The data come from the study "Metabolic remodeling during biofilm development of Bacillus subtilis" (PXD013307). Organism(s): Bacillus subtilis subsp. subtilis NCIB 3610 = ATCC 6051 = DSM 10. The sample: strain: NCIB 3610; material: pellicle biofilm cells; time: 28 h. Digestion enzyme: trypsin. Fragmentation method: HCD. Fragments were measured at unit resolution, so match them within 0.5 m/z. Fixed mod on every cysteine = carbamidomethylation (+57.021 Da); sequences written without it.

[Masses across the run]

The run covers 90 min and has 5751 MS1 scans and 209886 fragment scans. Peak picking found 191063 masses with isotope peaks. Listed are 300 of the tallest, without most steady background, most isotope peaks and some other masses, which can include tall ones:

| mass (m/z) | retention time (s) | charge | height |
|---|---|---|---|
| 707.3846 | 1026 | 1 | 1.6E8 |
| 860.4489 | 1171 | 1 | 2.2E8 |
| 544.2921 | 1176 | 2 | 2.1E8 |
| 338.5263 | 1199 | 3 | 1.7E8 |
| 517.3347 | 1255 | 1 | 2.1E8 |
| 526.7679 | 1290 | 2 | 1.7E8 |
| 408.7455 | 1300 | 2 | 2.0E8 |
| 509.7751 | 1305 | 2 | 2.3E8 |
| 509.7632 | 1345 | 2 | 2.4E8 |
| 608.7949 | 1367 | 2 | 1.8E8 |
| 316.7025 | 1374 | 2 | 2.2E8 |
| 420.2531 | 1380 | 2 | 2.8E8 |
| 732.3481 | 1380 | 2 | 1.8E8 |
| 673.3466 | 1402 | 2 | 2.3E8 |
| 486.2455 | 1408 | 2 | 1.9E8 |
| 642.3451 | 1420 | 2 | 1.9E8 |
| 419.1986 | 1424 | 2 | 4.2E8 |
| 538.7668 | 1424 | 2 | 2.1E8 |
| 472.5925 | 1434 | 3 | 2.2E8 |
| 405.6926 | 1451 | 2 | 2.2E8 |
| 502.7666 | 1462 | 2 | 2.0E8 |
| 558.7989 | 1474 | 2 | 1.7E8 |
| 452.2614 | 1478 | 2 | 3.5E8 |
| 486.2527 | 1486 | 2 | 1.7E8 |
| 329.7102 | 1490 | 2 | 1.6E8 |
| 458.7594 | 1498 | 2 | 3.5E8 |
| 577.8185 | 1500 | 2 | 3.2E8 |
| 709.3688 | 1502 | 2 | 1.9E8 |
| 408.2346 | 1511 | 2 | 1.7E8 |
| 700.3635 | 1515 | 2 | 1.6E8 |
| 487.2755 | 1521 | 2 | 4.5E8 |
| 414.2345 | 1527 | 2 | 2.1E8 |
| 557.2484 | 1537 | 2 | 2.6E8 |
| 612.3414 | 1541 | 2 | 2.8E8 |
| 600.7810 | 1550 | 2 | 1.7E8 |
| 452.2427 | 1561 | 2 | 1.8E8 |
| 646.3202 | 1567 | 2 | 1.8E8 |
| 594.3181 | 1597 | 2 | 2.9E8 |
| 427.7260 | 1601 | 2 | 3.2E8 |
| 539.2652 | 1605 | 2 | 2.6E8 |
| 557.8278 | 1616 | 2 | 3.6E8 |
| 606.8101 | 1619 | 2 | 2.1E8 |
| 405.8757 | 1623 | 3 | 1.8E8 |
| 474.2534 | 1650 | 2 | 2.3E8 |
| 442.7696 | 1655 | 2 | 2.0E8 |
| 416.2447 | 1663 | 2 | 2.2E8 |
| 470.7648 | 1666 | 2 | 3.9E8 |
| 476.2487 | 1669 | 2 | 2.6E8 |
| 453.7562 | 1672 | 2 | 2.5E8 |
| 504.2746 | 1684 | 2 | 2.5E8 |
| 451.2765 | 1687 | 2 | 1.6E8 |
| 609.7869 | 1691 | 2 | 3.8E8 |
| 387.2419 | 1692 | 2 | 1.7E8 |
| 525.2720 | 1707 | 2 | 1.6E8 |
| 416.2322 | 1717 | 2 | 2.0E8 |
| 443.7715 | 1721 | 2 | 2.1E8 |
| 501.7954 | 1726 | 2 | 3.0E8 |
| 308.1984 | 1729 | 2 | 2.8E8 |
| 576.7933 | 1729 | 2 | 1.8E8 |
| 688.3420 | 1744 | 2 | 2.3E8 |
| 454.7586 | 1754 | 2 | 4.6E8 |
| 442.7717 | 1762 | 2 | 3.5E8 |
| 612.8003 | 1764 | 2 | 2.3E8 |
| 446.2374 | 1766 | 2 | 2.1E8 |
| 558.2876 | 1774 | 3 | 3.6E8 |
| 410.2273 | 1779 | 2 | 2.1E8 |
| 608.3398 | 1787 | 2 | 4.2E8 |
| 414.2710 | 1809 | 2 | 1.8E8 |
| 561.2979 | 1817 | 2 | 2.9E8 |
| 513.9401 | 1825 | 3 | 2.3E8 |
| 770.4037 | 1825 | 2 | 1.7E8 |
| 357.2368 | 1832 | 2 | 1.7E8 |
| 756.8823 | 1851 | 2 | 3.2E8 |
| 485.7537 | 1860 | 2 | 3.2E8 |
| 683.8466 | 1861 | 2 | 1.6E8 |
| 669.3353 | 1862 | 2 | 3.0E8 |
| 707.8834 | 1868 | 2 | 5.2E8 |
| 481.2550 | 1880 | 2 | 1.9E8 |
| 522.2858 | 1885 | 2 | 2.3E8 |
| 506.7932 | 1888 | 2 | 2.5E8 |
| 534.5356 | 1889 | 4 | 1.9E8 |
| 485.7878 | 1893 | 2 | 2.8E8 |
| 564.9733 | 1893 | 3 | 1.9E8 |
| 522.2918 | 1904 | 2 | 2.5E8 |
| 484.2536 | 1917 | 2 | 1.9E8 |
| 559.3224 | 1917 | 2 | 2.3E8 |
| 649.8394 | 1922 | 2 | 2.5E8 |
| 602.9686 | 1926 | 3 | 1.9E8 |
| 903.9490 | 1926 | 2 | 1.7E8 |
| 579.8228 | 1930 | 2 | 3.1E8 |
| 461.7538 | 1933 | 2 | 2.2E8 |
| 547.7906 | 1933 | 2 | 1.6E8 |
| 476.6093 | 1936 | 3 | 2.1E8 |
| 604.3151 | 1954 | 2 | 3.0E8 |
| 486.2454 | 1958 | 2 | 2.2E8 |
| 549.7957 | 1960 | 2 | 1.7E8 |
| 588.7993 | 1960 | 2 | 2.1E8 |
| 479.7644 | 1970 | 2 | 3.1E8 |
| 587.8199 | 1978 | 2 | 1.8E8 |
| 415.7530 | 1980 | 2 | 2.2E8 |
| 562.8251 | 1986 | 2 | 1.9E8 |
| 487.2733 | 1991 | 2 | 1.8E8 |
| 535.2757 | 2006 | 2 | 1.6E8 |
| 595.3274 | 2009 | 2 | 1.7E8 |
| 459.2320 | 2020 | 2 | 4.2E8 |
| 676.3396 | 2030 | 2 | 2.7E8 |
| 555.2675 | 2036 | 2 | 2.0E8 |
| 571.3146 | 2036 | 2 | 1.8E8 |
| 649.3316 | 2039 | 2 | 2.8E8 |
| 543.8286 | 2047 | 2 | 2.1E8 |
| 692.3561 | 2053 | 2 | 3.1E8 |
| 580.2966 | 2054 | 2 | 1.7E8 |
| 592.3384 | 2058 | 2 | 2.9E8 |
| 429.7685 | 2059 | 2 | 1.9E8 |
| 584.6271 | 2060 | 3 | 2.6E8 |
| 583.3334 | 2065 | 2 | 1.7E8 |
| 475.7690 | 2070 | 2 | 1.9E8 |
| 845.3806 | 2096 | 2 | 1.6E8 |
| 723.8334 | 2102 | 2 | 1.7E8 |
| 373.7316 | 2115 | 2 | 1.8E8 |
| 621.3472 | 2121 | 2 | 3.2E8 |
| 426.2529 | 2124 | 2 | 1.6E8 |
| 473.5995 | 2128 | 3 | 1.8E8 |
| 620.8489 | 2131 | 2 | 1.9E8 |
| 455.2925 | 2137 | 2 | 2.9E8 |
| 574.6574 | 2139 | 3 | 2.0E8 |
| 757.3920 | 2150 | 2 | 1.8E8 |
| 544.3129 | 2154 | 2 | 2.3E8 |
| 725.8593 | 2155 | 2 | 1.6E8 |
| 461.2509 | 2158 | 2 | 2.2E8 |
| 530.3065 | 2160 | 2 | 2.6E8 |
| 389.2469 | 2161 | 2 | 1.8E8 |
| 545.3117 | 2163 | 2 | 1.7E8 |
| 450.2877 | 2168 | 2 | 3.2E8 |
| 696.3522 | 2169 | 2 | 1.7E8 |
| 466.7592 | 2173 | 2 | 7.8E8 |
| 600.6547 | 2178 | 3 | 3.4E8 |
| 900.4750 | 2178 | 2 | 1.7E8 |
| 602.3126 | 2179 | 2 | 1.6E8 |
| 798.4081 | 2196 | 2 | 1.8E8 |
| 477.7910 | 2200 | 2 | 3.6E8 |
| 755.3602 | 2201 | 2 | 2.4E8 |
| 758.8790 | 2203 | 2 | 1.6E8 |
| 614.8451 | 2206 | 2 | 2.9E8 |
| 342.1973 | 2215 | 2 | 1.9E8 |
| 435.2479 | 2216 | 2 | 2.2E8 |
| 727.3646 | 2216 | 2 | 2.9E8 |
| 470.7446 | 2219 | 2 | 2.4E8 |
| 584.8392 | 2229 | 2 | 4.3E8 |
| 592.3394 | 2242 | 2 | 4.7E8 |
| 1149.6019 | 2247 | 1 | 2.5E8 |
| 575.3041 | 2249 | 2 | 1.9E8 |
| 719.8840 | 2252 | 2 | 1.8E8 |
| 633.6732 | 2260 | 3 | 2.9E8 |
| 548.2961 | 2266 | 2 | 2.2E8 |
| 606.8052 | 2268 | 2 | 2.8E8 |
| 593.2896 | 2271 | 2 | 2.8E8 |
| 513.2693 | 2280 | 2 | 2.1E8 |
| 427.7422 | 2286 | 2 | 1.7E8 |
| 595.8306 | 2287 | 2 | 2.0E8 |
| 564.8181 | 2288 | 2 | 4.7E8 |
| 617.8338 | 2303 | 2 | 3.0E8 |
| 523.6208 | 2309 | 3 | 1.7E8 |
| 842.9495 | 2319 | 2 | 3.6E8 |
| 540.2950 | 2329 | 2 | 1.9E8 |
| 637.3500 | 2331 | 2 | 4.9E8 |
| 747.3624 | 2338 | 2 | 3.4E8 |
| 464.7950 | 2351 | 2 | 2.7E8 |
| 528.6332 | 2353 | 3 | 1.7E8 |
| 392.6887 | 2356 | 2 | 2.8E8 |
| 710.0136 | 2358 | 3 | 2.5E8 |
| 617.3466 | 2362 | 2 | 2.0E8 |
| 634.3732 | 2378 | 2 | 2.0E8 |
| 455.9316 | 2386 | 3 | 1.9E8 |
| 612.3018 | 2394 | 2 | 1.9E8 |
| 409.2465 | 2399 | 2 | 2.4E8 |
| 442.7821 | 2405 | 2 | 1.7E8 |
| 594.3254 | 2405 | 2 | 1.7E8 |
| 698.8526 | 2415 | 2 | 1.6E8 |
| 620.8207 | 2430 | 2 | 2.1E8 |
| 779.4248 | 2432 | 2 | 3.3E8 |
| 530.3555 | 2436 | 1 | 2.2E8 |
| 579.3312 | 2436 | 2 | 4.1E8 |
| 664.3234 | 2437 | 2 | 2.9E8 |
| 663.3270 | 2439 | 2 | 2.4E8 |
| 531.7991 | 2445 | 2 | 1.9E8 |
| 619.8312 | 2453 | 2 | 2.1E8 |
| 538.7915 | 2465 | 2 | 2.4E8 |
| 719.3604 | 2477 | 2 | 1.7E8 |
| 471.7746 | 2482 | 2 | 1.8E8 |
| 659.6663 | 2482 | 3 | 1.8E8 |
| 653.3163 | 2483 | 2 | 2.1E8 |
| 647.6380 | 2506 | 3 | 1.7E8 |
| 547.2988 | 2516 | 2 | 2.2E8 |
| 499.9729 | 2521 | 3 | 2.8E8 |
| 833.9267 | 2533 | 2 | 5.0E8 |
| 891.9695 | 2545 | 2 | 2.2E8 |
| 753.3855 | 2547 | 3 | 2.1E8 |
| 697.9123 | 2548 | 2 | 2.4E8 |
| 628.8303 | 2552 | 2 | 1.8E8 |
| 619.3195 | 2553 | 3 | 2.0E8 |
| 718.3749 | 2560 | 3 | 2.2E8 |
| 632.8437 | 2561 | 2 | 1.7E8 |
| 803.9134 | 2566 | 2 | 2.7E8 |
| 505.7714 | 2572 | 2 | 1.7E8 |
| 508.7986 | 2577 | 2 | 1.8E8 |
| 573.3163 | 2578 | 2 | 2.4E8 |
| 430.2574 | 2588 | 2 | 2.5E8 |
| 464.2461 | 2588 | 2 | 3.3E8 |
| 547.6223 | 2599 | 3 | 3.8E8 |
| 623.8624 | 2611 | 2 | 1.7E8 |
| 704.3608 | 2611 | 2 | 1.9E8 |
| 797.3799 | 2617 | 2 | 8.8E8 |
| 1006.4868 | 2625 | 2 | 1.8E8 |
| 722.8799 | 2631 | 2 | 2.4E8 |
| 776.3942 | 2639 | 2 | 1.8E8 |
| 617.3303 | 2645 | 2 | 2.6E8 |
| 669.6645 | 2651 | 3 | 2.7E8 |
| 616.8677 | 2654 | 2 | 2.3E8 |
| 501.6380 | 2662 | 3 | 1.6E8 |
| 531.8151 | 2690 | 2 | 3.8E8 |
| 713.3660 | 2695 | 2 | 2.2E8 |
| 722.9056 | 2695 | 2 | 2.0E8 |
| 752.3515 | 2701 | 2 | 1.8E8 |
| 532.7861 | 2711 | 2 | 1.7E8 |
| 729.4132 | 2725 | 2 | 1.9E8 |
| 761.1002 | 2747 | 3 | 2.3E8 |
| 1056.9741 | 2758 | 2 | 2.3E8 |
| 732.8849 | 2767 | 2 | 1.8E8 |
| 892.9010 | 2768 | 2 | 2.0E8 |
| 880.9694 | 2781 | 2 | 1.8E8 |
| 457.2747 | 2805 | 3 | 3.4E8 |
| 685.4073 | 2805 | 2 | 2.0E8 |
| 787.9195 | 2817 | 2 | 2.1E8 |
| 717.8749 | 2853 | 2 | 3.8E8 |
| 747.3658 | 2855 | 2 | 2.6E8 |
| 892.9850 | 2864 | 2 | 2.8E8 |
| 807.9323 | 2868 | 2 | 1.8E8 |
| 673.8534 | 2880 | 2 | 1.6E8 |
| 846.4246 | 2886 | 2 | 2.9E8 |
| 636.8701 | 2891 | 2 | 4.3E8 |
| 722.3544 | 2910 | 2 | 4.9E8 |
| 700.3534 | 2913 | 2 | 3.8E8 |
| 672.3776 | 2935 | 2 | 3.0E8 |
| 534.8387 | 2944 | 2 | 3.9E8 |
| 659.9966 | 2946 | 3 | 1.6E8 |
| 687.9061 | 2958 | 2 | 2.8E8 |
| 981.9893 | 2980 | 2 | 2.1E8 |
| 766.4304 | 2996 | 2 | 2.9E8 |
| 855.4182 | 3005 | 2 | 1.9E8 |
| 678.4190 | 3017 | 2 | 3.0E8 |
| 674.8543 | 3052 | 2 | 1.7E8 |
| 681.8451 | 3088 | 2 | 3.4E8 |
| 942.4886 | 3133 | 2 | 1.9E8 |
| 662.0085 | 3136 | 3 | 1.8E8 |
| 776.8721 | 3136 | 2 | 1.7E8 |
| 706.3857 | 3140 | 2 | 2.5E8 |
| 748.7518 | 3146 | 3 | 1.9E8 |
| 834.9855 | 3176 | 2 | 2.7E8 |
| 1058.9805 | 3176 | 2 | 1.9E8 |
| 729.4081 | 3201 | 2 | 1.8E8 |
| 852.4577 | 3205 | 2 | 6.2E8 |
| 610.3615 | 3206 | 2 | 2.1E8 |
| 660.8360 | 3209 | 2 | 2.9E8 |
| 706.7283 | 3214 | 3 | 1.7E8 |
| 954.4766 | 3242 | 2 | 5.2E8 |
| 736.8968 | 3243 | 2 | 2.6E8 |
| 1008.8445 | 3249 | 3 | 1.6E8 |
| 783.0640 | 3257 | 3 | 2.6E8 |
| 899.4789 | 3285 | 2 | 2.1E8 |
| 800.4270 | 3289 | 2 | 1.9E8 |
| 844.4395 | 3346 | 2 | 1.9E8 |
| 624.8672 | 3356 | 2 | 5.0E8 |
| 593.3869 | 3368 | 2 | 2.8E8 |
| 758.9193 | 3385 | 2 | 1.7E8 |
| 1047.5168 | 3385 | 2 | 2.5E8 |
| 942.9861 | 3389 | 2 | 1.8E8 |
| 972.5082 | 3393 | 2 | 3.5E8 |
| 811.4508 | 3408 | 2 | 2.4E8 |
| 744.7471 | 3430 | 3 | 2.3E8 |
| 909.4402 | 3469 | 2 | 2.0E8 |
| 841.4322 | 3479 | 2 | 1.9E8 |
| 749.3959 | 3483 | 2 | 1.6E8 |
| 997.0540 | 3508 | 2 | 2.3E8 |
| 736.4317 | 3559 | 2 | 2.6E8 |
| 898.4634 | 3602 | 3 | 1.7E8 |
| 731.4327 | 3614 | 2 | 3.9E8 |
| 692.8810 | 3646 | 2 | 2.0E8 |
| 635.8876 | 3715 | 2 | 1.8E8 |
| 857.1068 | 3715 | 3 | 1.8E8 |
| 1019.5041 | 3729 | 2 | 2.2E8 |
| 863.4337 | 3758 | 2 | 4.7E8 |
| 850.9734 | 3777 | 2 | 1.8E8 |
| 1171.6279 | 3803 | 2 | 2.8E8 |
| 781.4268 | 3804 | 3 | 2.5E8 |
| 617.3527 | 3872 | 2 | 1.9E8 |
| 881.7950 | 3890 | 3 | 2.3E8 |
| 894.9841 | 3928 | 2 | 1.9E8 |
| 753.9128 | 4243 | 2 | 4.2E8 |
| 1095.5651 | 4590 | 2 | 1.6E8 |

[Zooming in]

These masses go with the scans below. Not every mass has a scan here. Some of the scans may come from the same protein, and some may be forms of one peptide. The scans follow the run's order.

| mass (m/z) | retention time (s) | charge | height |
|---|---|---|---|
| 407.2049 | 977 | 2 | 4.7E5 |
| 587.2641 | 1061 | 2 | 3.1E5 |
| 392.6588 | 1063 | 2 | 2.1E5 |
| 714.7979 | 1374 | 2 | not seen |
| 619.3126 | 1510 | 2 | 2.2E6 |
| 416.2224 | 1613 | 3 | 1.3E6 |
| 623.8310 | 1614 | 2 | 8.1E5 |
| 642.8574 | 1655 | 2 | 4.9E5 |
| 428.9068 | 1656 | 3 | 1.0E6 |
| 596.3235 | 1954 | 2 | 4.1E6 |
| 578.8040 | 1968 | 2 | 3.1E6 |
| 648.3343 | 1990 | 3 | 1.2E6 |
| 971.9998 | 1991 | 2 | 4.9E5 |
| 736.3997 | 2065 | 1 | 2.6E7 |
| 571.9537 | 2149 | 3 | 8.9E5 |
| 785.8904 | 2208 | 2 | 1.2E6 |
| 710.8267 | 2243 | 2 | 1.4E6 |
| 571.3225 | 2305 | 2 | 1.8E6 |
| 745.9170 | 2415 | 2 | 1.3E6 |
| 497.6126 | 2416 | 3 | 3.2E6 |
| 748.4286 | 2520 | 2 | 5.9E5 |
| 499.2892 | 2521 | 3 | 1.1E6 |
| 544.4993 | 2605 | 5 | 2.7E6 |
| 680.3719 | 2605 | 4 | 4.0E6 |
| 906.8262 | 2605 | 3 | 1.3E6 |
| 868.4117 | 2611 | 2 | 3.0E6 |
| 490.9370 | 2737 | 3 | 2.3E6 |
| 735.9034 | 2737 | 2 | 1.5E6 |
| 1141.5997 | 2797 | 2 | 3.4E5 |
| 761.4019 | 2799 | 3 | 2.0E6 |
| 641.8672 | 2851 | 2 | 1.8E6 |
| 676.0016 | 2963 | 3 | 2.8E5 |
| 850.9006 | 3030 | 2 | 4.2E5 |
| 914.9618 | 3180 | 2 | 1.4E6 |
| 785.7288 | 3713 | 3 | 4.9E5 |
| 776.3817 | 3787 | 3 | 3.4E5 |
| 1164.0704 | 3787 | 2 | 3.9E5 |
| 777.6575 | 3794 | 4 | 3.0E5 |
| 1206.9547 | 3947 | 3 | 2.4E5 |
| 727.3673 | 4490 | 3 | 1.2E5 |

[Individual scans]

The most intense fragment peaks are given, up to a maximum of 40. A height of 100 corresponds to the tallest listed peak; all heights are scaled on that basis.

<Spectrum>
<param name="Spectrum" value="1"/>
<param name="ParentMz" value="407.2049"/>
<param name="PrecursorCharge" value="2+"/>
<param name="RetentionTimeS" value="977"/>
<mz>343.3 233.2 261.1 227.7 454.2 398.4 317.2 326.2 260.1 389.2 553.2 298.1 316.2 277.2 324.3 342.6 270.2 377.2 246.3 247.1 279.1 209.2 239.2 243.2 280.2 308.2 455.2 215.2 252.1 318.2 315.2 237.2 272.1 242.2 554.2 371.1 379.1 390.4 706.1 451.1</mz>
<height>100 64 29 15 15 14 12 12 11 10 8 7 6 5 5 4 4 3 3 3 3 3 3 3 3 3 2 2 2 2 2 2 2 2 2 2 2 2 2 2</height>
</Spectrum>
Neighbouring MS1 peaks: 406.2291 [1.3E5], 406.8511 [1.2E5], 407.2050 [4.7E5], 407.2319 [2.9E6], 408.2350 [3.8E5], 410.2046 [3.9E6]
Likeliest peptide: EMVHAAR
Certainty: confident, 99%
Could also be: nothing close
Source protein: Uncharacterized protein YrhF (yrhF, O05398)
Ions assigned:
ion	m/z
a2	233.2
b2	261.1
y4^2	227.7
y4	454.2
precursor-H2O^2	398.4
y3	317.2
y5	553.2
y5^2	277.2
y2	246.3
b2-H2O	243.2
y4 13C	455.2
y5 13C	554.2

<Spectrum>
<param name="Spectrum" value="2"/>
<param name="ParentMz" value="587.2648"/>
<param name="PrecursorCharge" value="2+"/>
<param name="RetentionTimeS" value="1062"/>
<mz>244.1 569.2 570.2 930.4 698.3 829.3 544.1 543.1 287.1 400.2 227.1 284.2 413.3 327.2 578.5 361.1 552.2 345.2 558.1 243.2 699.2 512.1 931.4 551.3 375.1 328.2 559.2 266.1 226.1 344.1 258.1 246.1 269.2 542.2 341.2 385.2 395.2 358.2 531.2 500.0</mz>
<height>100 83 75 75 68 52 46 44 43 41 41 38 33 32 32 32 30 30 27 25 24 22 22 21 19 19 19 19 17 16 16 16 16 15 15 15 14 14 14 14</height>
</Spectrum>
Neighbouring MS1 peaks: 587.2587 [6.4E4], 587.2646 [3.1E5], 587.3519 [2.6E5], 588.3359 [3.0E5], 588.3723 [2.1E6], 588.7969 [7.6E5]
Likeliest peptide: DQTMGEVEHK
Certainty: confident, 99%
Could also be: nothing close
Source protein: Stage V sporulation protein T (spoVT, P37554)
Ions assigned:
ion	m/z
b2	244.1
y8	930.4
y6	698.3
y7	829.3
b2-NH3	227.1
y2	284.2
y3	413.3
b3-H2O	327.2
precursor-H2O^2	578.5
b3	345.2
y6 13C	699.2
y4	512.1
y8 13C	931.4
y2-H2O	266.1
b2-H2O	226.1
y3-H2O	395.2

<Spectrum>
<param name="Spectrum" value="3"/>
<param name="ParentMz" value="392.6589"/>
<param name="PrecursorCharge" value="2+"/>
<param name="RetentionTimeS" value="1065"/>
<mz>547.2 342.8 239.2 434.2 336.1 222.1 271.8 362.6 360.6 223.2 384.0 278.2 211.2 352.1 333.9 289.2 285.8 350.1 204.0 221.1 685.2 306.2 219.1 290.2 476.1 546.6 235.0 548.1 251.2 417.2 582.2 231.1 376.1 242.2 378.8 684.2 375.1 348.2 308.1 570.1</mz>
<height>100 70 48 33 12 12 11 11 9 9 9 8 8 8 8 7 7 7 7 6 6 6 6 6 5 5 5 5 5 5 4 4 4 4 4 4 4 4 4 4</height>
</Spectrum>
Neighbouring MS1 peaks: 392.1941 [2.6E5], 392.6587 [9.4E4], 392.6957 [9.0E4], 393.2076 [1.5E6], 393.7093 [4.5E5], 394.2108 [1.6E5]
Likeliest peptide: not identified

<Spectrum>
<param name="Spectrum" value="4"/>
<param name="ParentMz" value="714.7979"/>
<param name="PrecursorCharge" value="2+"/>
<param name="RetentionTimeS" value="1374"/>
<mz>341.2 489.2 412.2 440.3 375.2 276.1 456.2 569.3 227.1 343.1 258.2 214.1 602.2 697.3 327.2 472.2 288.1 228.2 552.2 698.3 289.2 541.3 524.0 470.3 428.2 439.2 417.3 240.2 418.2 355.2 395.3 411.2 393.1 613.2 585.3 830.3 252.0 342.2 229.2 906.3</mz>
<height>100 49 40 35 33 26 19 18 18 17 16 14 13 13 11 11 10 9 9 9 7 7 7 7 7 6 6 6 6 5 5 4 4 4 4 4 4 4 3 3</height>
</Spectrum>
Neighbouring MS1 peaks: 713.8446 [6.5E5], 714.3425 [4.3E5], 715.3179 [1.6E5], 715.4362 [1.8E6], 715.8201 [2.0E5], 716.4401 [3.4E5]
Likeliest peptide: none found

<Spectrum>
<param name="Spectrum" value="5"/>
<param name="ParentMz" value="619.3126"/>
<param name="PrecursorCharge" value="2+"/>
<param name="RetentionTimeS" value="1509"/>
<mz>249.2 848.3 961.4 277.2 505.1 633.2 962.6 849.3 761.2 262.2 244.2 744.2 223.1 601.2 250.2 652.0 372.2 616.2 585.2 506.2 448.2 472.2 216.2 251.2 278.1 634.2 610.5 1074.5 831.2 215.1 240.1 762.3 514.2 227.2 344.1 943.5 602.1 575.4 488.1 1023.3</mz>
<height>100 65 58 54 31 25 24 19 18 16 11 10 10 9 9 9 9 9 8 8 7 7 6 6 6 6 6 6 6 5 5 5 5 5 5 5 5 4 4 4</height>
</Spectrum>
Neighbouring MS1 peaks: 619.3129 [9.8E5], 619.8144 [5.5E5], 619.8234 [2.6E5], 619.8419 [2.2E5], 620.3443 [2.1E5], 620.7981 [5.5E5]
Likeliest peptide: YLLSQQGGESR
Certainty: confident, 99%
Could also be: nothing close
Source protein: 3-dehydroquinate dehydratase (yqhS, P54517)
Ions assigned:
ion	m/z
a2	249.2
y8	848.3
y9	961.4
b2	277.2
y5	505.1
y6	633.2
y9 13C	962.6
y8 13C	849.3
y7	761.2
y2	262.2
y2-H2O or y5-H2O^2	244.2
y7-NH3	744.2
b3-H2O	372.2
y6-NH3	616.2
y5 13C	506.2
y4	448.2
y6 13C	634.2
y10	1074.5
y8-NH3	831.2
y7 13C	762.3
y9-H2O	943.5
y5-NH3	488.1

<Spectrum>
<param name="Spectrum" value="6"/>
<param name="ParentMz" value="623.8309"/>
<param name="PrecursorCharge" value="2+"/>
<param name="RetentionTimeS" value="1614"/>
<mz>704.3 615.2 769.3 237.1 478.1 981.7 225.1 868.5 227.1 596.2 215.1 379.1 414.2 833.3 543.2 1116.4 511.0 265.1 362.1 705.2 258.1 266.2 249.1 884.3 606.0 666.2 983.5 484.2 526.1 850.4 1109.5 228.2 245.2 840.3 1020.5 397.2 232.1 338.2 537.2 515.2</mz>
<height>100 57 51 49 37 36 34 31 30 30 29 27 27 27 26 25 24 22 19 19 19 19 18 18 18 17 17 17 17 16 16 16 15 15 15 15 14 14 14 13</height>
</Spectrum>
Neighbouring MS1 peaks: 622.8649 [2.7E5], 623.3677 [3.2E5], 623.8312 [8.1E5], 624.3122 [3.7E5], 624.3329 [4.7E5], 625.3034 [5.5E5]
Likeliest peptide: LGSREPEVFGR
Certainty: confident, 99%
Could also be: nothing close
Source protein: 3-dehydroquinate dehydratase (yqhS, P54517)
Ions assigned:
ion	m/z
y6	704.3
precursor-H2O^2	615.2
b7	769.3
y4	478.1
b8	868.5
y2-NH3	215.1
y3	379.1
b4	414.2
y7	833.3
b5	543.2
y10-NH3	1116.4
y3-NH3	362.1
y6 13C	705.2
b3	258.1
b8-H2O	850.4
b4-NH3	397.2
y2	232.1

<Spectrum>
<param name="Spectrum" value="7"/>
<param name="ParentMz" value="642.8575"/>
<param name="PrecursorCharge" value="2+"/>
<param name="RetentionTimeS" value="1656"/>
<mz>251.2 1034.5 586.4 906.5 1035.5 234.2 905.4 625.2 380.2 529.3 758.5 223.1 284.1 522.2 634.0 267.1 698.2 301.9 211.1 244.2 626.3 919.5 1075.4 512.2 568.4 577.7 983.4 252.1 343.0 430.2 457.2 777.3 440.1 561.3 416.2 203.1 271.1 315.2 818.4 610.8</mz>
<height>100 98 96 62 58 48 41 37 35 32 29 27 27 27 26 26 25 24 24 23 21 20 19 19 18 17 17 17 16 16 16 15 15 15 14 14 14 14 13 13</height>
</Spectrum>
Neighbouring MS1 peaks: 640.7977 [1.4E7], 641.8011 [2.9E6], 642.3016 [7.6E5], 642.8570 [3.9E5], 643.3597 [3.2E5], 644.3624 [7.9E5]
Likeliest peptide: IHEFNDIIRK
Certainty: confident, 99%
Could also be: nothing close
Source protein: Uncharacterized protein YrhF (yrhF, O05398)
Ions assigned:
ion	m/z
b2	251.2
y8	1034.5
y9^2	586.4
y8 13C	1035.5
y7	905.4
b3	380.2
y4	529.3
y6	758.5
a2	223.1
precursor-H2O^2	634.0
y3	416.2

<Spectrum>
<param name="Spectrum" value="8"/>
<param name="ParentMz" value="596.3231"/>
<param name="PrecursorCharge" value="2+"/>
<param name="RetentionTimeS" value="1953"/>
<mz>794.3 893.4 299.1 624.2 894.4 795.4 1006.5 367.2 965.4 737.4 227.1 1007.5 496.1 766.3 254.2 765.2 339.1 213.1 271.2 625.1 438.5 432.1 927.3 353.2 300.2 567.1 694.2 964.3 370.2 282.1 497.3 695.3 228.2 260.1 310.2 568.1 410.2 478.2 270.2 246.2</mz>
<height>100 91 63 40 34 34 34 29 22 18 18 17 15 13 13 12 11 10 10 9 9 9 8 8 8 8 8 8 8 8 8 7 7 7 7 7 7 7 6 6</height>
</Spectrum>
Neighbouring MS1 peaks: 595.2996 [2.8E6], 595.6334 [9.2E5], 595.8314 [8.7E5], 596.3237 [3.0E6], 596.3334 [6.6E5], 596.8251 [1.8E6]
Likeliest peptide: GQIVGLGAEGYK
Certainty: confident, 99%
Could also be: nothing close
Source protein: 3-dehydroquinate dehydratase (yqhS, P54517)
Ions assigned:
ion	m/z
y8	794.3
y9	893.4
b3	299.1
y6	624.2
y9 13C	894.4
y8 13C	795.4
y10	1006.5
y3	367.2
y7	737.4
y10 13C	1007.5
y4	496.1
a3	271.2
y6 13C	625.1
y5	567.1
a4	370.2
b3-NH3	282.1
y2	310.2
y4-H2O	478.2

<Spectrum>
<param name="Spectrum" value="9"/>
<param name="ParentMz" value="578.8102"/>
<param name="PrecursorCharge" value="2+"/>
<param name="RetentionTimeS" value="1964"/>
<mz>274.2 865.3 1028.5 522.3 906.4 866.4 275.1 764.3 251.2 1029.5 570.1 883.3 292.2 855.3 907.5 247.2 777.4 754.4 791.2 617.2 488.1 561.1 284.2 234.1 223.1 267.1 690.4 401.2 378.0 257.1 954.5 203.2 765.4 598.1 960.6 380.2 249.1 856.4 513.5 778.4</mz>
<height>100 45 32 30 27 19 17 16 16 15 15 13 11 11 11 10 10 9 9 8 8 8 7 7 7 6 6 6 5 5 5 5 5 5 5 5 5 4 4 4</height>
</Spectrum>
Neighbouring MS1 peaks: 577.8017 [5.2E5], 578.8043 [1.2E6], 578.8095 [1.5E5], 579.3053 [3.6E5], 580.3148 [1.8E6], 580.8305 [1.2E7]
Compared with scan 7, the neutral mass is about 128.09 Da lighter. Shared peaks include that scan's b2 and b3. Moved by the same mass, divided by the ion's charge: scan 7's y4 to 401.2 (y3 here), y7 to 777.4 (y6 here), y8 to 906.4 (y7 here), y9^2 to 522.3 (y8^2 here).
Likeliest peptide: IHEFNDIIR
Certainty: fairly confident, 90%
Could also be: KYTFEVDVR (doubtful, 5%)
The fragments do not clearly separate these candidates.
Source protein: Uncharacterized protein YrhF (yrhF, O05398)
Ions assigned (first sequence):
ion	m/z
y8^2	522.3
y7	906.4
b2	251.2
precursor-H2O^2	570.1
y7 13C	907.5
y6	777.4
b2-NH3	234.1
a2	223.1
y3	401.2
a8	954.5
b3	380.2
y6 13C	778.4

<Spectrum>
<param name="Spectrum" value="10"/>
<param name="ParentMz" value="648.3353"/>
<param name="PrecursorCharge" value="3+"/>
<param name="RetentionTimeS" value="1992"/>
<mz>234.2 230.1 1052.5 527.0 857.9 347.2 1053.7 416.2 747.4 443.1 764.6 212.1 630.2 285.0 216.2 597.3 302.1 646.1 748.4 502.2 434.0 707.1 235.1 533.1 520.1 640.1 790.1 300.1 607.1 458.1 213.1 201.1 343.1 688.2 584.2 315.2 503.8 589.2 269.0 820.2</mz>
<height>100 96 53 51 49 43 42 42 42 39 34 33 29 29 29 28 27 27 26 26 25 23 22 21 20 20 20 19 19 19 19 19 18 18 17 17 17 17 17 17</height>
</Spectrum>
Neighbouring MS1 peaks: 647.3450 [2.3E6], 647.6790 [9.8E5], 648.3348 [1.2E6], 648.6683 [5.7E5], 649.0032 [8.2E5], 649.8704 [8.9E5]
Likeliest peptide: TKWDSDGTPAHTLSVISK
Certainty: confident, 99%
Could also be: nothing close
Source protein: Thymidylate synthase 1 (thyA1, P0CI79)
Ions assigned:
ion	m/z
y2	234.2
b2	230.1
y10	1052.5
y10^2	527.0
y16^2	857.9
y3	347.2
b3	416.2
y7	747.4
y8^2 or y13^3	443.1
y15^2	764.6
b2-H2O	212.1
y2-H2O	216.2
y6	646.1
y7 13C	748.4
y14^2	707.1
y5 or b15^3	533.1
b7 or b15-H2O^2	790.1

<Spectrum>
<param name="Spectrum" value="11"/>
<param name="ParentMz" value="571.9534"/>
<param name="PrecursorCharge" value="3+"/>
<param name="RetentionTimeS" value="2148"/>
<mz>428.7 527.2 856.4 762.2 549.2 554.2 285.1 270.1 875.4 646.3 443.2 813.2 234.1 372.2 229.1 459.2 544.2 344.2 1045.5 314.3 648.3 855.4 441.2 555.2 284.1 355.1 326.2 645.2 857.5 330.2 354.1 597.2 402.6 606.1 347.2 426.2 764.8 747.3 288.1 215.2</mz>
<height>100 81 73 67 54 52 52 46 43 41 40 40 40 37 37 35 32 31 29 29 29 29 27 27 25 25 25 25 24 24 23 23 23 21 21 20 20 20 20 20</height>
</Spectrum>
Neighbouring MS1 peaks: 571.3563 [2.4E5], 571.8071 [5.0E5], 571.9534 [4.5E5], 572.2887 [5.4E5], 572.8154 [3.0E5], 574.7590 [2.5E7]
Against scan 10, this peptide measures about 229.15 Da lighter. Recurring here: that scan's y2, y3, y6, y7, y10^2 and y15^2.
Likeliest peptide: WDSDGTPAHTLSVISK
Certainty: confident, 99%
Could also be: nothing close
Source protein: Thymidylate synthase 1 (thyA1, P0CI79)
Ions assigned:
ion	m/z
y10^2	527.2
y6	646.3
y8^2	443.2
y2	234.1
b2-H2O	284.1
y3-NH3	330.2
y12^2	606.1
y3	347.2
y15^2	764.8
y7	747.3

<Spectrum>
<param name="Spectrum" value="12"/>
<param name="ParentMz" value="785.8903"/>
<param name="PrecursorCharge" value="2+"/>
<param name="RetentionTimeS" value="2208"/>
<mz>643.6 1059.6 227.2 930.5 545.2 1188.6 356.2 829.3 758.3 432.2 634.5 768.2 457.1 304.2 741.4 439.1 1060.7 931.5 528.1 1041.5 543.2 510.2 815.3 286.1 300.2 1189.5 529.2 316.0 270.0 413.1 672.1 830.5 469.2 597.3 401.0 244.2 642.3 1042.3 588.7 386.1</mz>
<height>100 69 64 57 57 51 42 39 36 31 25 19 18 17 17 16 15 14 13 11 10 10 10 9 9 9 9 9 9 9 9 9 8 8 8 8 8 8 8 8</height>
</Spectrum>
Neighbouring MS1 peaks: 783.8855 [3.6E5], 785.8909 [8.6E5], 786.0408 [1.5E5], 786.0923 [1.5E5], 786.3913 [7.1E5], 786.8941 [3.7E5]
Likeliest peptide: GDIPEETANVLQER
Certainty: confident, 99%
Could also be: nothing close
Source protein: Sodium, potassium, lithium and rubidium/H(+) antiporter (nhaK, O32212)
Ions assigned:
ion	m/z
y11^2	643.6
y9	1059.6
y8	930.5
y4	545.2
y10	1188.6
y7	829.3
y6	758.3
y3	432.2
y2	304.2
y6-NH3	741.4
y9 13C	1060.7
y8 13C	931.5
y4-NH3	528.1
y9-H2O	1041.5
b3	286.1
y10 13C	1189.5

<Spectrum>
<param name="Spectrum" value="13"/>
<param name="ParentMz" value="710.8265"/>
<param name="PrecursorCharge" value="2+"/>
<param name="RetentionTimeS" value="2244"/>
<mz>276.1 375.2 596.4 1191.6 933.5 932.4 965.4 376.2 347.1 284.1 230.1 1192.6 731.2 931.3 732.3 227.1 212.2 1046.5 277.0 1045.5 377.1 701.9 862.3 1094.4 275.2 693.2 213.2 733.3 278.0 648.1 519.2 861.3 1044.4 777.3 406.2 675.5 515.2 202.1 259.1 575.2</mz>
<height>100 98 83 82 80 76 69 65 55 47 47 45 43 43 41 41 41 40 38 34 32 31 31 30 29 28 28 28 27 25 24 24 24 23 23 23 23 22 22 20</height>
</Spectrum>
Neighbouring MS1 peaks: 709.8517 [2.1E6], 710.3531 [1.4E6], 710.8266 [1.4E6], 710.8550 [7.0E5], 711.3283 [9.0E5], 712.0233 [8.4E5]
Likeliest peptide: QTPEGMEELMGAK
Certainty: confident, 98%
Could also be: nothing close
Source protein: Uncharacterized protein YrhF (yrhF, O05398)
Ions assigned:
ion	m/z
y11^2	596.4
y11	1191.6
y9	965.4
b2	230.1
y11 13C	1192.6
b2-H2O	212.2
precursor-H2O^2	701.9
y10	1094.4
y3	275.2
y6	648.1
y5	519.2
y7	777.3
y4	406.2
a2	202.1

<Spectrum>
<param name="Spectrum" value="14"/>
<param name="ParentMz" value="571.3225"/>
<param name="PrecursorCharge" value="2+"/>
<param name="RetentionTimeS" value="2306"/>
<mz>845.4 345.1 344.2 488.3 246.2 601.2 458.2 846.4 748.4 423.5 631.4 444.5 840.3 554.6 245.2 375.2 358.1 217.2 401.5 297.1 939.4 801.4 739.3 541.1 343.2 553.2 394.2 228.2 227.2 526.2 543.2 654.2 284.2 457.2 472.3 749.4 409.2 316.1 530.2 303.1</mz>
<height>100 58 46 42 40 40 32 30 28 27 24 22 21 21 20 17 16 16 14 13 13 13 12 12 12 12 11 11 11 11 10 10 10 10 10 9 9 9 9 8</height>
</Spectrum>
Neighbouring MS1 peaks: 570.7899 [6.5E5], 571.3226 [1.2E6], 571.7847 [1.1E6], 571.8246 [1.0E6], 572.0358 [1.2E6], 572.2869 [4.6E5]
Likeliest peptide: [Gln->pyro-Glu]-QGKPFILEAR
Certainty: confident, 99%
Could also be: nothing close
Source protein: Peptide deformylase 1 (defA, P94462)
Ions assigned:
ion	m/z
y7	845.4
y4	488.3
y2	246.2
y5	601.2
y7 13C	846.4
y6	748.4
y3	375.2
y3-NH3	358.1
b3	297.1
b5	541.1
b4	394.2
b6	654.2
y6 13C	749.4

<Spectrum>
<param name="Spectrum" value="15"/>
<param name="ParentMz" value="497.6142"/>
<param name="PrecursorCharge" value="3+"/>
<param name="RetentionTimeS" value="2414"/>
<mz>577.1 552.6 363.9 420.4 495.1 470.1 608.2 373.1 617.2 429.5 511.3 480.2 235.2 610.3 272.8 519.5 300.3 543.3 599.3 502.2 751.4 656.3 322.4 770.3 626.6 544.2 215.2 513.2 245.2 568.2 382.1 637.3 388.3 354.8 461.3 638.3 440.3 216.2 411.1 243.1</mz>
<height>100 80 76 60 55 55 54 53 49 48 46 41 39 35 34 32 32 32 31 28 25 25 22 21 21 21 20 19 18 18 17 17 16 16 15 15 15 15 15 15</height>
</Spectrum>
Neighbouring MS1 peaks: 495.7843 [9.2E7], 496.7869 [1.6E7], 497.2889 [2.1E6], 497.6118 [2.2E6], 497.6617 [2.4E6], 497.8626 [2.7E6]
Likeliest peptide: PHFLILNGPNVNR
Certainty: confident, 99%
Could also be: nothing close
Source protein: 3-dehydroquinate dehydratase (yqhS, P54517)
Ions assigned:
ion	m/z
b10^2	552.6
b9^2 or b4	495.1
b5	608.2
b2	235.2
y5^2	300.3
y5	599.3
y4	502.2
y6	656.3
y7	770.3
b3	382.1
y3	388.3

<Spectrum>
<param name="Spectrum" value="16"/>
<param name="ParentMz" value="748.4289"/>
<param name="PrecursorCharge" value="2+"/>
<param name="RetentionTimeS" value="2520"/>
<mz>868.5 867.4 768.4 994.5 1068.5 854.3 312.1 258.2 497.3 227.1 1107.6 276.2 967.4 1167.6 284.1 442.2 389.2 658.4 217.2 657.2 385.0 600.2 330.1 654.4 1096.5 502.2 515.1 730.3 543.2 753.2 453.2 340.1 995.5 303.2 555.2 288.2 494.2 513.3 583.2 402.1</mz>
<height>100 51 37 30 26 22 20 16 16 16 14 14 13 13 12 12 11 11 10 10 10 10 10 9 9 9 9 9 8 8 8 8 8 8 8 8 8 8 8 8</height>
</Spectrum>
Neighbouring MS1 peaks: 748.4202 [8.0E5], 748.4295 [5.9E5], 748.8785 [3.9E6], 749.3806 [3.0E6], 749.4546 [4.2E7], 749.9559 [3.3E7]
Likeliest peptide: GRIDLVNPEILEK
Certainty: confident, 99%
Could also be: nothing close
Source protein: Peptide deformylase 1 (defA, P94462)
Ions assigned:
ion	m/z
b7	768.4
b9	994.5
y2-H2O	258.2
b10	1107.6
y2	276.2
b4	442.2
y3	389.2
b6	654.4
y4	502.2
b9 13C	995.5
b5	555.2

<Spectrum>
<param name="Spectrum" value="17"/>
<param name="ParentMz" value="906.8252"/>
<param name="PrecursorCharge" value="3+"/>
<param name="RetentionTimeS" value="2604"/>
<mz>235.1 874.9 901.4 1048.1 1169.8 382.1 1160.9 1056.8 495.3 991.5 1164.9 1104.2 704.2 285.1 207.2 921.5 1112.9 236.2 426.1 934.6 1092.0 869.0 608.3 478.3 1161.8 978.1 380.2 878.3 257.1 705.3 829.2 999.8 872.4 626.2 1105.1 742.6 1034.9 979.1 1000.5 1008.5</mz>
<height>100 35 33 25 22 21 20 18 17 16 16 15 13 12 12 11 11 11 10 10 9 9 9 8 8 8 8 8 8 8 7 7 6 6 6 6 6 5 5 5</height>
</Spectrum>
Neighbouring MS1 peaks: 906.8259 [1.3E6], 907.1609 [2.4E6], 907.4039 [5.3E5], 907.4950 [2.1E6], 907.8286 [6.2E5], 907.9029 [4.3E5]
Against scan 15, the neutral mass is about 1227.63 Da heavier. Recurring here: scan 15's b2, b3 and b5.
Likeliest peptide: PHFLILNGPNVNRLGSREPEVFGR
Certainty: fairly confident, 90%
Could also be: nothing close
Source protein: 3-dehydroquinate dehydratase (yqhS, P54517)
Ions assigned:
ion	m/z
b2	235.1
y23^3	874.9
b3	382.1
b19^2	1056.8
b4 or b9^2	495.3
y6	704.2
a2	207.2
y20^2	1112.9
b17-H2O^2	934.6
b5	608.3
y4	478.3
y6 13C	705.3
b18^2	1008.5

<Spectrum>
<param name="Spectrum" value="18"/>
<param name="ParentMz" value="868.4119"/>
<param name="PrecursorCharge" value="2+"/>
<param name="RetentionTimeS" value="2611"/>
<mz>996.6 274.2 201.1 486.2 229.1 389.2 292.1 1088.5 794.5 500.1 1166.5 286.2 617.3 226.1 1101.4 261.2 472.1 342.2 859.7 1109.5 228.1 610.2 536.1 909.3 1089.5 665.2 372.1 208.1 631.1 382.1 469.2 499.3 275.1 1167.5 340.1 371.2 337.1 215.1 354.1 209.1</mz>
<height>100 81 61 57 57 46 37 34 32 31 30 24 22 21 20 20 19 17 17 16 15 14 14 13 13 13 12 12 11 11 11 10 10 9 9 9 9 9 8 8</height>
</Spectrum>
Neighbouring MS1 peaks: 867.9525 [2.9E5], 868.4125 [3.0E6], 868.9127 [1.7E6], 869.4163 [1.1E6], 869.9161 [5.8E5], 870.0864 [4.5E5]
Likeliest peptide: DIINNGISDEEFDVR
Certainty: confident, 99%
Could also be: nothing close
Source protein: Thymidylate synthase 1 (thyA1, P0CI79)
Ions assigned:
ion	m/z
y8	996.6
y2	274.2
a2	201.1
b2	229.1
y3	389.2
y6	794.5
y10	1166.5
b3	342.2
precursor-H2O^2	859.7
y9	1109.5
b6-NH3	610.2
y7	909.3
y3-NH3	372.1
y10 13C	1167.5
y3-H2O	371.2

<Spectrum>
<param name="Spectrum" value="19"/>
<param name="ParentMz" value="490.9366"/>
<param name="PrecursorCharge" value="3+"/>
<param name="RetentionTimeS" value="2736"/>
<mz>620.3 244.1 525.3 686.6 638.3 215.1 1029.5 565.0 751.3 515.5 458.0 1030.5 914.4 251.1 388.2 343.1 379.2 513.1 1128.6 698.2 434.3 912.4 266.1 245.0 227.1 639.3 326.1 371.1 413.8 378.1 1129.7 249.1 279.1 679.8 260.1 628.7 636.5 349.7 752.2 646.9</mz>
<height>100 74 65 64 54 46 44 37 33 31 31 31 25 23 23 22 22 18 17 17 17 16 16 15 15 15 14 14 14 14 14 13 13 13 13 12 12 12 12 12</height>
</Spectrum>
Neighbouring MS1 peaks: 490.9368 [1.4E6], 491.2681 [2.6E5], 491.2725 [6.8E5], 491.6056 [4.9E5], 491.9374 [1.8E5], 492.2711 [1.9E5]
Likeliest peptide: VDQVDYLLHQLK
Certainty: confident, 99%
Could also be: nothing close
Source protein: Thymidylate synthase 1 (thyA1, P0CI79)
Ions assigned:
ion	m/z
y5-H2O	620.3
y4	525.3
y11^2	686.6
y5	638.3
b2	215.1
y8	1029.5
y9^2	565.0
y6	751.3
y8^2	515.5
y7^2	458.0
y8 13C	1030.5
y7	914.4
y6^3	251.1
y3	388.2
b3	343.1
y9	1128.6
y5 13C	639.3
b3-NH3	326.1
y9 13C	1129.7
b5^2	279.1
y2	260.1
y10^2	628.7
y6 13C	752.2

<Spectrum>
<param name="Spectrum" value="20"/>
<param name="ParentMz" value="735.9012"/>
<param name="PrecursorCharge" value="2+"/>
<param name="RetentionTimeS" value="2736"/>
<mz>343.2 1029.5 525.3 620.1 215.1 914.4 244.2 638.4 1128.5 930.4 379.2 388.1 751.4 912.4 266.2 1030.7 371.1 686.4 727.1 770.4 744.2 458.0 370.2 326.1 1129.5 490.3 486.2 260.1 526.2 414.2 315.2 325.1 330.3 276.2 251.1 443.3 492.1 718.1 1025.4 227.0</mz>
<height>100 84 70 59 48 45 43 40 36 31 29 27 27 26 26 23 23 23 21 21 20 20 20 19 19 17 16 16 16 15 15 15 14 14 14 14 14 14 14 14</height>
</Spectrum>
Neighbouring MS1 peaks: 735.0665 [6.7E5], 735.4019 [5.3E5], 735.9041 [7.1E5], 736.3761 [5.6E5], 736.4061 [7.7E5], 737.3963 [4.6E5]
Same neutral mass as scan 19, at another charge and at about the same time. The peaks in common include scan 19's y4, y5, y6, y7, y7^2, y8, y9 and y11^2.
Likeliest peptide: VDQVDYLLHQLK
Certainty: confident, 99%
Could also be: nothing close
Source protein: Thymidylate synthase 1 (thyA1, P0CI79)
Ions assigned:
ion	m/z
b3	343.2
y8	1029.5
y4	525.3
y5-H2O or y10-H2O^2	620.1
b2	215.1
y7	914.4
y5	638.4
y9	1128.5
y3	388.1
y6	751.4
y3-NH3	371.1
y11^2	686.4
precursor-H2O^2	727.1
y7^2	458.0
y3-H2O	370.2
b3-NH3	326.1
y9 13C	1129.5
y2	260.1
y4 13C	526.2
a4	414.2
a3	315.2
b3-H2O	325.1

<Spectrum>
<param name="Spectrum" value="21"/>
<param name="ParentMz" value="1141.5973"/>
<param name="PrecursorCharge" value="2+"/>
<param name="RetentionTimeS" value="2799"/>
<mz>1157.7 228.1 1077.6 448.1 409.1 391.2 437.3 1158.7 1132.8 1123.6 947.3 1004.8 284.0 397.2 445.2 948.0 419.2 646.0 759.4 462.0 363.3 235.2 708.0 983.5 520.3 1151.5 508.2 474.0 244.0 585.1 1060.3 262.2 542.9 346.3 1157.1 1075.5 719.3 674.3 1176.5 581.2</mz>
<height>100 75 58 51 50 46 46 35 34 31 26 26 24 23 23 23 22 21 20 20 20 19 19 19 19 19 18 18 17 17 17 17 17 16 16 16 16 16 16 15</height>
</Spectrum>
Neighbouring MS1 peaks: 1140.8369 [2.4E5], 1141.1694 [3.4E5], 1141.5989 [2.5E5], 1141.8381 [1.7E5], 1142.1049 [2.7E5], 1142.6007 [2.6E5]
Likeliest peptide: VVTHPAEVLETPAETVTVFDK
Certainty: fairly confident, 90%
Could also be: nothing close
Source protein: Peptide deformylase 1 (defA, P94462)
Ions assigned:
ion	m/z
y3	409.1
b4	437.3
precursor-H2O^2	1132.8
b4-H2O	419.2
y4	508.2
y2-H2O	244.0
y2	262.2
b10	1075.5
b11	1176.5

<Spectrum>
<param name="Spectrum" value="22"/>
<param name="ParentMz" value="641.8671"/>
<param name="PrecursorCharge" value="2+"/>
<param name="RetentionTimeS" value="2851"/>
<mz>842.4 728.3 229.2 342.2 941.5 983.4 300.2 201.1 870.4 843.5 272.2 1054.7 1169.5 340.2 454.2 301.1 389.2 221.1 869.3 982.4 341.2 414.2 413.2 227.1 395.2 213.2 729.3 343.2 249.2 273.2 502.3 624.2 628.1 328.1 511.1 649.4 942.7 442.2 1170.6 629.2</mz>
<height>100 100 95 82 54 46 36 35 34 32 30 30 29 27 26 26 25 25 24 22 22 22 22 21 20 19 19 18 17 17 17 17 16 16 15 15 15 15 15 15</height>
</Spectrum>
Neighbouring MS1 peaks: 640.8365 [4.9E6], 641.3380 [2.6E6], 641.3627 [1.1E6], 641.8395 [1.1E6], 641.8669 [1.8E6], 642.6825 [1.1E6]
Relative to scan 16, this peptide measures about 213.12 Da lighter. Recurring here: scan 16's y3 and y4. Shifted by that mass: scan 16's b4 to 229.2 (b2 here), b5 to 342.2 (b3 here).
Likeliest peptide: IDLVNPEILEK
Certainty: confident, 99%
Could also be: nothing close
Source protein: Peptide deformylase 1 (defA, P94462)
Ions assigned:
ion	m/z
y7	842.4
y6	728.3
b2	229.2
b3	342.2
y8	941.5
a2	201.1
y7 13C	843.5
y9	1054.7
y10	1169.5
y3	389.2
a4	413.2
y6 13C	729.3
y4	502.3
y8 13C	942.7
y10 13C	1170.6

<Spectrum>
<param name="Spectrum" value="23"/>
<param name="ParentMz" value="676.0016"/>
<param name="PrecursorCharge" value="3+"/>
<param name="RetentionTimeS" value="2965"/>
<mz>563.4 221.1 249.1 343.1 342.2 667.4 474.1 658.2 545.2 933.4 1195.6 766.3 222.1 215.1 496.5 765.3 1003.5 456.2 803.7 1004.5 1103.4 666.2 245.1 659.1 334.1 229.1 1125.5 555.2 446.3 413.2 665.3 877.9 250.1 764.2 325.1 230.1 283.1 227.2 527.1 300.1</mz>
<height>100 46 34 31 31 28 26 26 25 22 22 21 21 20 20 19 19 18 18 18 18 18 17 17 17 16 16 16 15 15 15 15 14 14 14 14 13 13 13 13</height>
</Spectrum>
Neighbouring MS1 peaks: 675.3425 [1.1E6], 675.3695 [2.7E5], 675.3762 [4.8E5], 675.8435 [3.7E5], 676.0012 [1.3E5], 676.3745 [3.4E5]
Likeliest peptide: unknown

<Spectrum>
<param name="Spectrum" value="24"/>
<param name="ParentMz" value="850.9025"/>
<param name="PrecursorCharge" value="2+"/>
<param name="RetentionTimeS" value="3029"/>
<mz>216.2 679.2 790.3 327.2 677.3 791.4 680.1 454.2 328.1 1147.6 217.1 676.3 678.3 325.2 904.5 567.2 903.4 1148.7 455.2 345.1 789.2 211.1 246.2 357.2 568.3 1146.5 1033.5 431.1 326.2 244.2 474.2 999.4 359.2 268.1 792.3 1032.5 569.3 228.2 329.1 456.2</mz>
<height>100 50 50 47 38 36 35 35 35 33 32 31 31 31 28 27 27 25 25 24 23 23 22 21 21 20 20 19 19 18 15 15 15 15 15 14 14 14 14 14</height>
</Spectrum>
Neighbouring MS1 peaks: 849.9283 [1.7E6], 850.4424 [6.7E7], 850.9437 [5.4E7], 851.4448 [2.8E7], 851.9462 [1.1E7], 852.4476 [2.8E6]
Likeliest peptide: VVEKPDESQVDNNVE
Certainty: fairly confident, 90%
Could also be: nothing close
Source protein: Uncharacterized protein (zpbG, S5E101)
Ions assigned:
ion	m/z
y8	904.5
y9	1033.5

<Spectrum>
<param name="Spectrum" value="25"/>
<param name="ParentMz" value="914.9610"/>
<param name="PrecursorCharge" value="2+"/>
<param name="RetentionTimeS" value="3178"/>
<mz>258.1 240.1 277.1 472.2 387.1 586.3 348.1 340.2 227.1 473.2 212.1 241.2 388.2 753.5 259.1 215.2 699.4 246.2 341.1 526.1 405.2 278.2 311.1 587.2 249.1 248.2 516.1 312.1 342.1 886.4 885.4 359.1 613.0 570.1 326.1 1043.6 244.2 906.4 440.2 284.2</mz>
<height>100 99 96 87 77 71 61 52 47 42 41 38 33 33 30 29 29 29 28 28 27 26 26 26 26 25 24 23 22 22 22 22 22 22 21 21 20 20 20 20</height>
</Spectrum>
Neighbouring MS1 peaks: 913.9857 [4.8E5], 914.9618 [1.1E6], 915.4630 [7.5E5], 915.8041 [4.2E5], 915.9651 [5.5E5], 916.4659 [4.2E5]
Likeliest peptide: EQFEAPELWINPEVK
Certainty: confident, 99%
Could also be: nothing close
Source protein: Thymidylate synthase 1 (thyA1, P0CI79)
Ions assigned:
ion	m/z
b2	258.1
b2-H2O	240.1
y4	472.2
b3-H2O	387.1
y5	586.3
y6	699.4
y2	246.2
b3	405.2
y7	885.4
y10^2	613.0

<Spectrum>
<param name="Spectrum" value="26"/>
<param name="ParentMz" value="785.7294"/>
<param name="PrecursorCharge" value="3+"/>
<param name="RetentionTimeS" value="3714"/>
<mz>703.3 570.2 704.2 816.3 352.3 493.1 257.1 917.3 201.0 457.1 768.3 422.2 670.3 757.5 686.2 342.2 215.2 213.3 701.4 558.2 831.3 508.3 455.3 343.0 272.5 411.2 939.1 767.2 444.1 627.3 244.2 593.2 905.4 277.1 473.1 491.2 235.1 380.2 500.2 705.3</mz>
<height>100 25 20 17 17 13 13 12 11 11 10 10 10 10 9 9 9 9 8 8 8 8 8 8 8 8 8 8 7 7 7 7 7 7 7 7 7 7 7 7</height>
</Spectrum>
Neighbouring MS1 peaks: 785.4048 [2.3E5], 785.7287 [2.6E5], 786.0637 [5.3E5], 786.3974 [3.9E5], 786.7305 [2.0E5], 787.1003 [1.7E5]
Likeliest peptide: SIQQIFETSFEQTLPIASCR
Certainty: fairly confident, 90%
Could also be: nothing close
Source protein: Uncharacterized protein YugE (yugE, O05234)
Ions assigned:
ion	m/z
y6	703.3
b5	570.2
y6 13C	704.2
y7	816.3
y6^2	352.3
y4	493.1
y8	917.3
b2	201.0
b4	457.1
y3	422.2
y6-NH3	686.2

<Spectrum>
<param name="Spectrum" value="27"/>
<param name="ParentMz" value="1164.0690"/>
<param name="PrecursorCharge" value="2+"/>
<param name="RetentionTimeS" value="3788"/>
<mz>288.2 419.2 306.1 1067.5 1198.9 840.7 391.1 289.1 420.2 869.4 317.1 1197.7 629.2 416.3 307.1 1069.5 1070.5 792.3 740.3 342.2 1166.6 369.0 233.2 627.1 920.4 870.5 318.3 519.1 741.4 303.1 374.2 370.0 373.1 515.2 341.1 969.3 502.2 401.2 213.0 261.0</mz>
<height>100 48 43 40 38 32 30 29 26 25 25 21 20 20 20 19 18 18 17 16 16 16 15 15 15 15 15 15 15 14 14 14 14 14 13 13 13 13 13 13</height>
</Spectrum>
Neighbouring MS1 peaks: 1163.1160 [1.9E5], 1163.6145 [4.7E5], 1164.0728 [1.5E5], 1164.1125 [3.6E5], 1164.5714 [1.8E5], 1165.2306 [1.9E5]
Likeliest peptide: SNDMALGNPFNVFQYNVLQR
Certainty: confident, 99%
Could also be: nothing close
Source protein: Thymidylate synthase 1 (thyA1, P0CI79)
Ions assigned:
ion	m/z
y8	1067.5
b3	317.1
y5	629.2
y3	416.3
y6	792.3
y9	1166.6
y7	920.4
b5	519.1
y2	303.1
y4	515.2
b5-NH3	502.2

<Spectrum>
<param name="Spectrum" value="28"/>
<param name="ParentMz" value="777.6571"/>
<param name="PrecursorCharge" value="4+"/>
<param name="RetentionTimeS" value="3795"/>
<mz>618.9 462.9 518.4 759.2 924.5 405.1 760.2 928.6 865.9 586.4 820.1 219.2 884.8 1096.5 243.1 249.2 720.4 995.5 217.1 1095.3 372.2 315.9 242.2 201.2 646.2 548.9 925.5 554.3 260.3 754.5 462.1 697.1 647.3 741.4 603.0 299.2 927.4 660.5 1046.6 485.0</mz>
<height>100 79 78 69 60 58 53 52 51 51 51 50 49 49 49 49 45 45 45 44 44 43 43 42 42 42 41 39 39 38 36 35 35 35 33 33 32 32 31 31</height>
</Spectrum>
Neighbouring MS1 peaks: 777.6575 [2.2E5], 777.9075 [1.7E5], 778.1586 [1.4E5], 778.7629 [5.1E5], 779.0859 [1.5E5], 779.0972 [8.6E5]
Likeliest peptide: KLLDDMYDTMLEMDGVGLAAPQIGILKR isolated at M+1
Certainty: fairly confident, 90%
Could also be: nothing close
Source protein: Peptide deformylase 1 (defA, P94462)
Ions assigned:
ion	m/z
y8	924.5
y5	586.4
y16^2	820.1
y17^2	884.8
y9	995.5
b9	1095.3
b2	242.2
y8 13C	925.5
y15^2	754.5
y14^2	697.1

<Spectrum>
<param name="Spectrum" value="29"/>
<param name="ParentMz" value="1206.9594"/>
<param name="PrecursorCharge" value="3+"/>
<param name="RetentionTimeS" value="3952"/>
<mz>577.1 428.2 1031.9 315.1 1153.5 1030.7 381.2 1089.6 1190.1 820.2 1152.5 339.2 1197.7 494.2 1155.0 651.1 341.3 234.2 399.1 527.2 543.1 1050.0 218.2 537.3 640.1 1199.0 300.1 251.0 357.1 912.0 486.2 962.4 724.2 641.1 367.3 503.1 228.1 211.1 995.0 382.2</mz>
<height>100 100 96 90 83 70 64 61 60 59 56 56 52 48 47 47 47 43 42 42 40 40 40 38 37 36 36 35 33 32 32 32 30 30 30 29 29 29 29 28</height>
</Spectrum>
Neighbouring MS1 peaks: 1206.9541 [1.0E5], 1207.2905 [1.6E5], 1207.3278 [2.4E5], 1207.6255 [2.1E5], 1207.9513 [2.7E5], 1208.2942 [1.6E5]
Likeliest peptide: SVQLVNGIDEDMNSYTVGPIVANGDPIGAVVIFSK
Certainty: fairly confident, 90%
Could also be: nothing close
Source protein: Stage V sporulation protein T (spoVT, P37554)
Ions assigned:
ion	m/z
b4	428.2
b3	315.1
b11-NH3	1153.5
y10	1030.7
y3	381.2
b22^2 or b11-H2O	1152.5
y4	494.2
y2	234.2
b5	527.2
b18^2	962.4

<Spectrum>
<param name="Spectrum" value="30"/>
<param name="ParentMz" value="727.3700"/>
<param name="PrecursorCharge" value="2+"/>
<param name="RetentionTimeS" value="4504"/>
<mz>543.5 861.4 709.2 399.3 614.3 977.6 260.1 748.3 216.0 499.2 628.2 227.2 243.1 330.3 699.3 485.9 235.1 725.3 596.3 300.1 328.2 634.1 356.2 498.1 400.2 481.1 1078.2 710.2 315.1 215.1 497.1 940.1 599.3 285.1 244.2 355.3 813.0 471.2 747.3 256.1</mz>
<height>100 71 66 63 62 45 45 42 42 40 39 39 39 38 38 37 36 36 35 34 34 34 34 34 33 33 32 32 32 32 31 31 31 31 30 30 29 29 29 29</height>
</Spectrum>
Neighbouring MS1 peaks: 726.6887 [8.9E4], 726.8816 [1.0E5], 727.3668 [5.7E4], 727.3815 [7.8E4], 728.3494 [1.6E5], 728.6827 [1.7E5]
Likeliest peptide: unidentified

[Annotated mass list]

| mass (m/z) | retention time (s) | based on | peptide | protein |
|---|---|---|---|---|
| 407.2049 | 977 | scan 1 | EMVHAAR | yrhF |
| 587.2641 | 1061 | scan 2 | DQTMGEVEHK | spoVT |
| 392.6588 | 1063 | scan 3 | unknown | - |
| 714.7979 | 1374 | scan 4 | unknown | - |
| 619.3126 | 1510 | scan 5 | YLLSQQGGESR | yqhS |
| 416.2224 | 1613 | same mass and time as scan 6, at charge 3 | LGSREPEVFGR | yqhS |
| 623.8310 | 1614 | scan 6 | LGSREPEVFGR | yqhS |
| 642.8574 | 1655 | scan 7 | IHEFNDIIRK | yrhF |
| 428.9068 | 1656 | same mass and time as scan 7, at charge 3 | IHEFNDIIRK | yrhF |
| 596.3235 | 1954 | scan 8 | GQIVGLGAEGYK | yqhS |
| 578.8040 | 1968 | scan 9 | IHEFNDIIR | yrhF |
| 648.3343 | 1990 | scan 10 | TKWDSDGTPAHTLSVISK | thyA1 |
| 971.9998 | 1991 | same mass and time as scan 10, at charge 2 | TKWDSDGTPAHTLSVISK | thyA1 |
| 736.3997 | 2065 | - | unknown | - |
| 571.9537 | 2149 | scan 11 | WDSDGTPAHTLSVISK | thyA1 |
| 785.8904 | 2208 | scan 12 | GDIPEETANVLQER | nhaK |
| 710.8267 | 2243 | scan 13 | QTPEGMEELMGAK | yrhF |
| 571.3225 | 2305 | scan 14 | [Gln->pyro-Glu]-QGKPFILEAR | defA |
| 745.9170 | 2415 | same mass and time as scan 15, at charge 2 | PHFLILNGPNVNR | yqhS |
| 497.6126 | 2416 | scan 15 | PHFLILNGPNVNR | yqhS |
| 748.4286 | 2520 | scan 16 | GRIDLVNPEILEK | defA |
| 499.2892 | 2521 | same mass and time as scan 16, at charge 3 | GRIDLVNPEILEK | defA |
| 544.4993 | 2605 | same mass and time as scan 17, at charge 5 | PHFLILNGPNVNRLGSREPEVFGR | yqhS |
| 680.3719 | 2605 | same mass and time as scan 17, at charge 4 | PHFLILNGPNVNRLGSREPEVFGR | yqhS |
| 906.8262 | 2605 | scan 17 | PHFLILNGPNVNRLGSREPEVFGR | yqhS |
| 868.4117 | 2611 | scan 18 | DIINNGISDEEFDVR | thyA1 |
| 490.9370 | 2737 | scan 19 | VDQVDYLLHQLK | thyA1 |
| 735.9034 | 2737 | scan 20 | VDQVDYLLHQLK | thyA1 |
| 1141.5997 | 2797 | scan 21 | VVTHPAEVLETPAETVTVFDK | defA |
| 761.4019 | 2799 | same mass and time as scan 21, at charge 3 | VVTHPAEVLETPAETVTVFDK | defA |
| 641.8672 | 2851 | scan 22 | IDLVNPEILEK | defA |
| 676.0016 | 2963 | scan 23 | unknown | - |
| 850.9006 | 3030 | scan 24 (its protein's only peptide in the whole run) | VVEKPDESQVDNNVE | zpbG (rests on one peptide) |
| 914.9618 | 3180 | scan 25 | EQFEAPELWINPEVK | thyA1 |
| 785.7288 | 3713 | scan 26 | SIQQIFETSFEQTLPIASCR | yugE |
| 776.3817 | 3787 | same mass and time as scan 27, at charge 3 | SNDMALGNPFNVFQYNVLQR | thyA1 |
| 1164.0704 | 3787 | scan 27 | SNDMALGNPFNVFQYNVLQR | thyA1 |
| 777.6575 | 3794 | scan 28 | KLLDDMYDTMLEMDGVGLAAPQIGILKR isolated at M+1 | defA |
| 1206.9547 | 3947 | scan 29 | SVQLVNGIDEDMNSYTVGPIVANGDPIGAVVIFSK | spoVT |
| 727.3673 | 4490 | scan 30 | unknown | - |

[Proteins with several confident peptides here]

- Scans 1, 7, 9 and 13: 4 peptides of Uncharacterized protein YrhF (yrhF, O05398). These scans cover residues 5-14, 59-65 and 76-88 of its 122 residues.
- Scans 2 and 29: 2 peptides of Stage V sporulation protein T (spoVT, P37554). These scans cover residues 119-163 of its 178 residues.
- Scans 5, 6, 8, 15 and 17: 5 peptides of 3-dehydroquinate dehydratase (yqhS, P54517). These scans cover residues 2-25, 122-133 and 138-148 of its 148 residues.
- Scans 10, 11, 18, 19, 20, 25 and 27: 6 peptides of Thymidylate synthase 1 (thyA1, P0CI79). These scans cover residues 14-46, 124-135, 182-201 and 238-252 of its 279 residues.
- Scans 14, 16, 21, 22 and 28: 5 peptides of Peptide deformylase 1 (defA, P94462). These scans cover residues 6-26, 30-57, 68-80 and 114-123 of its 160 residues.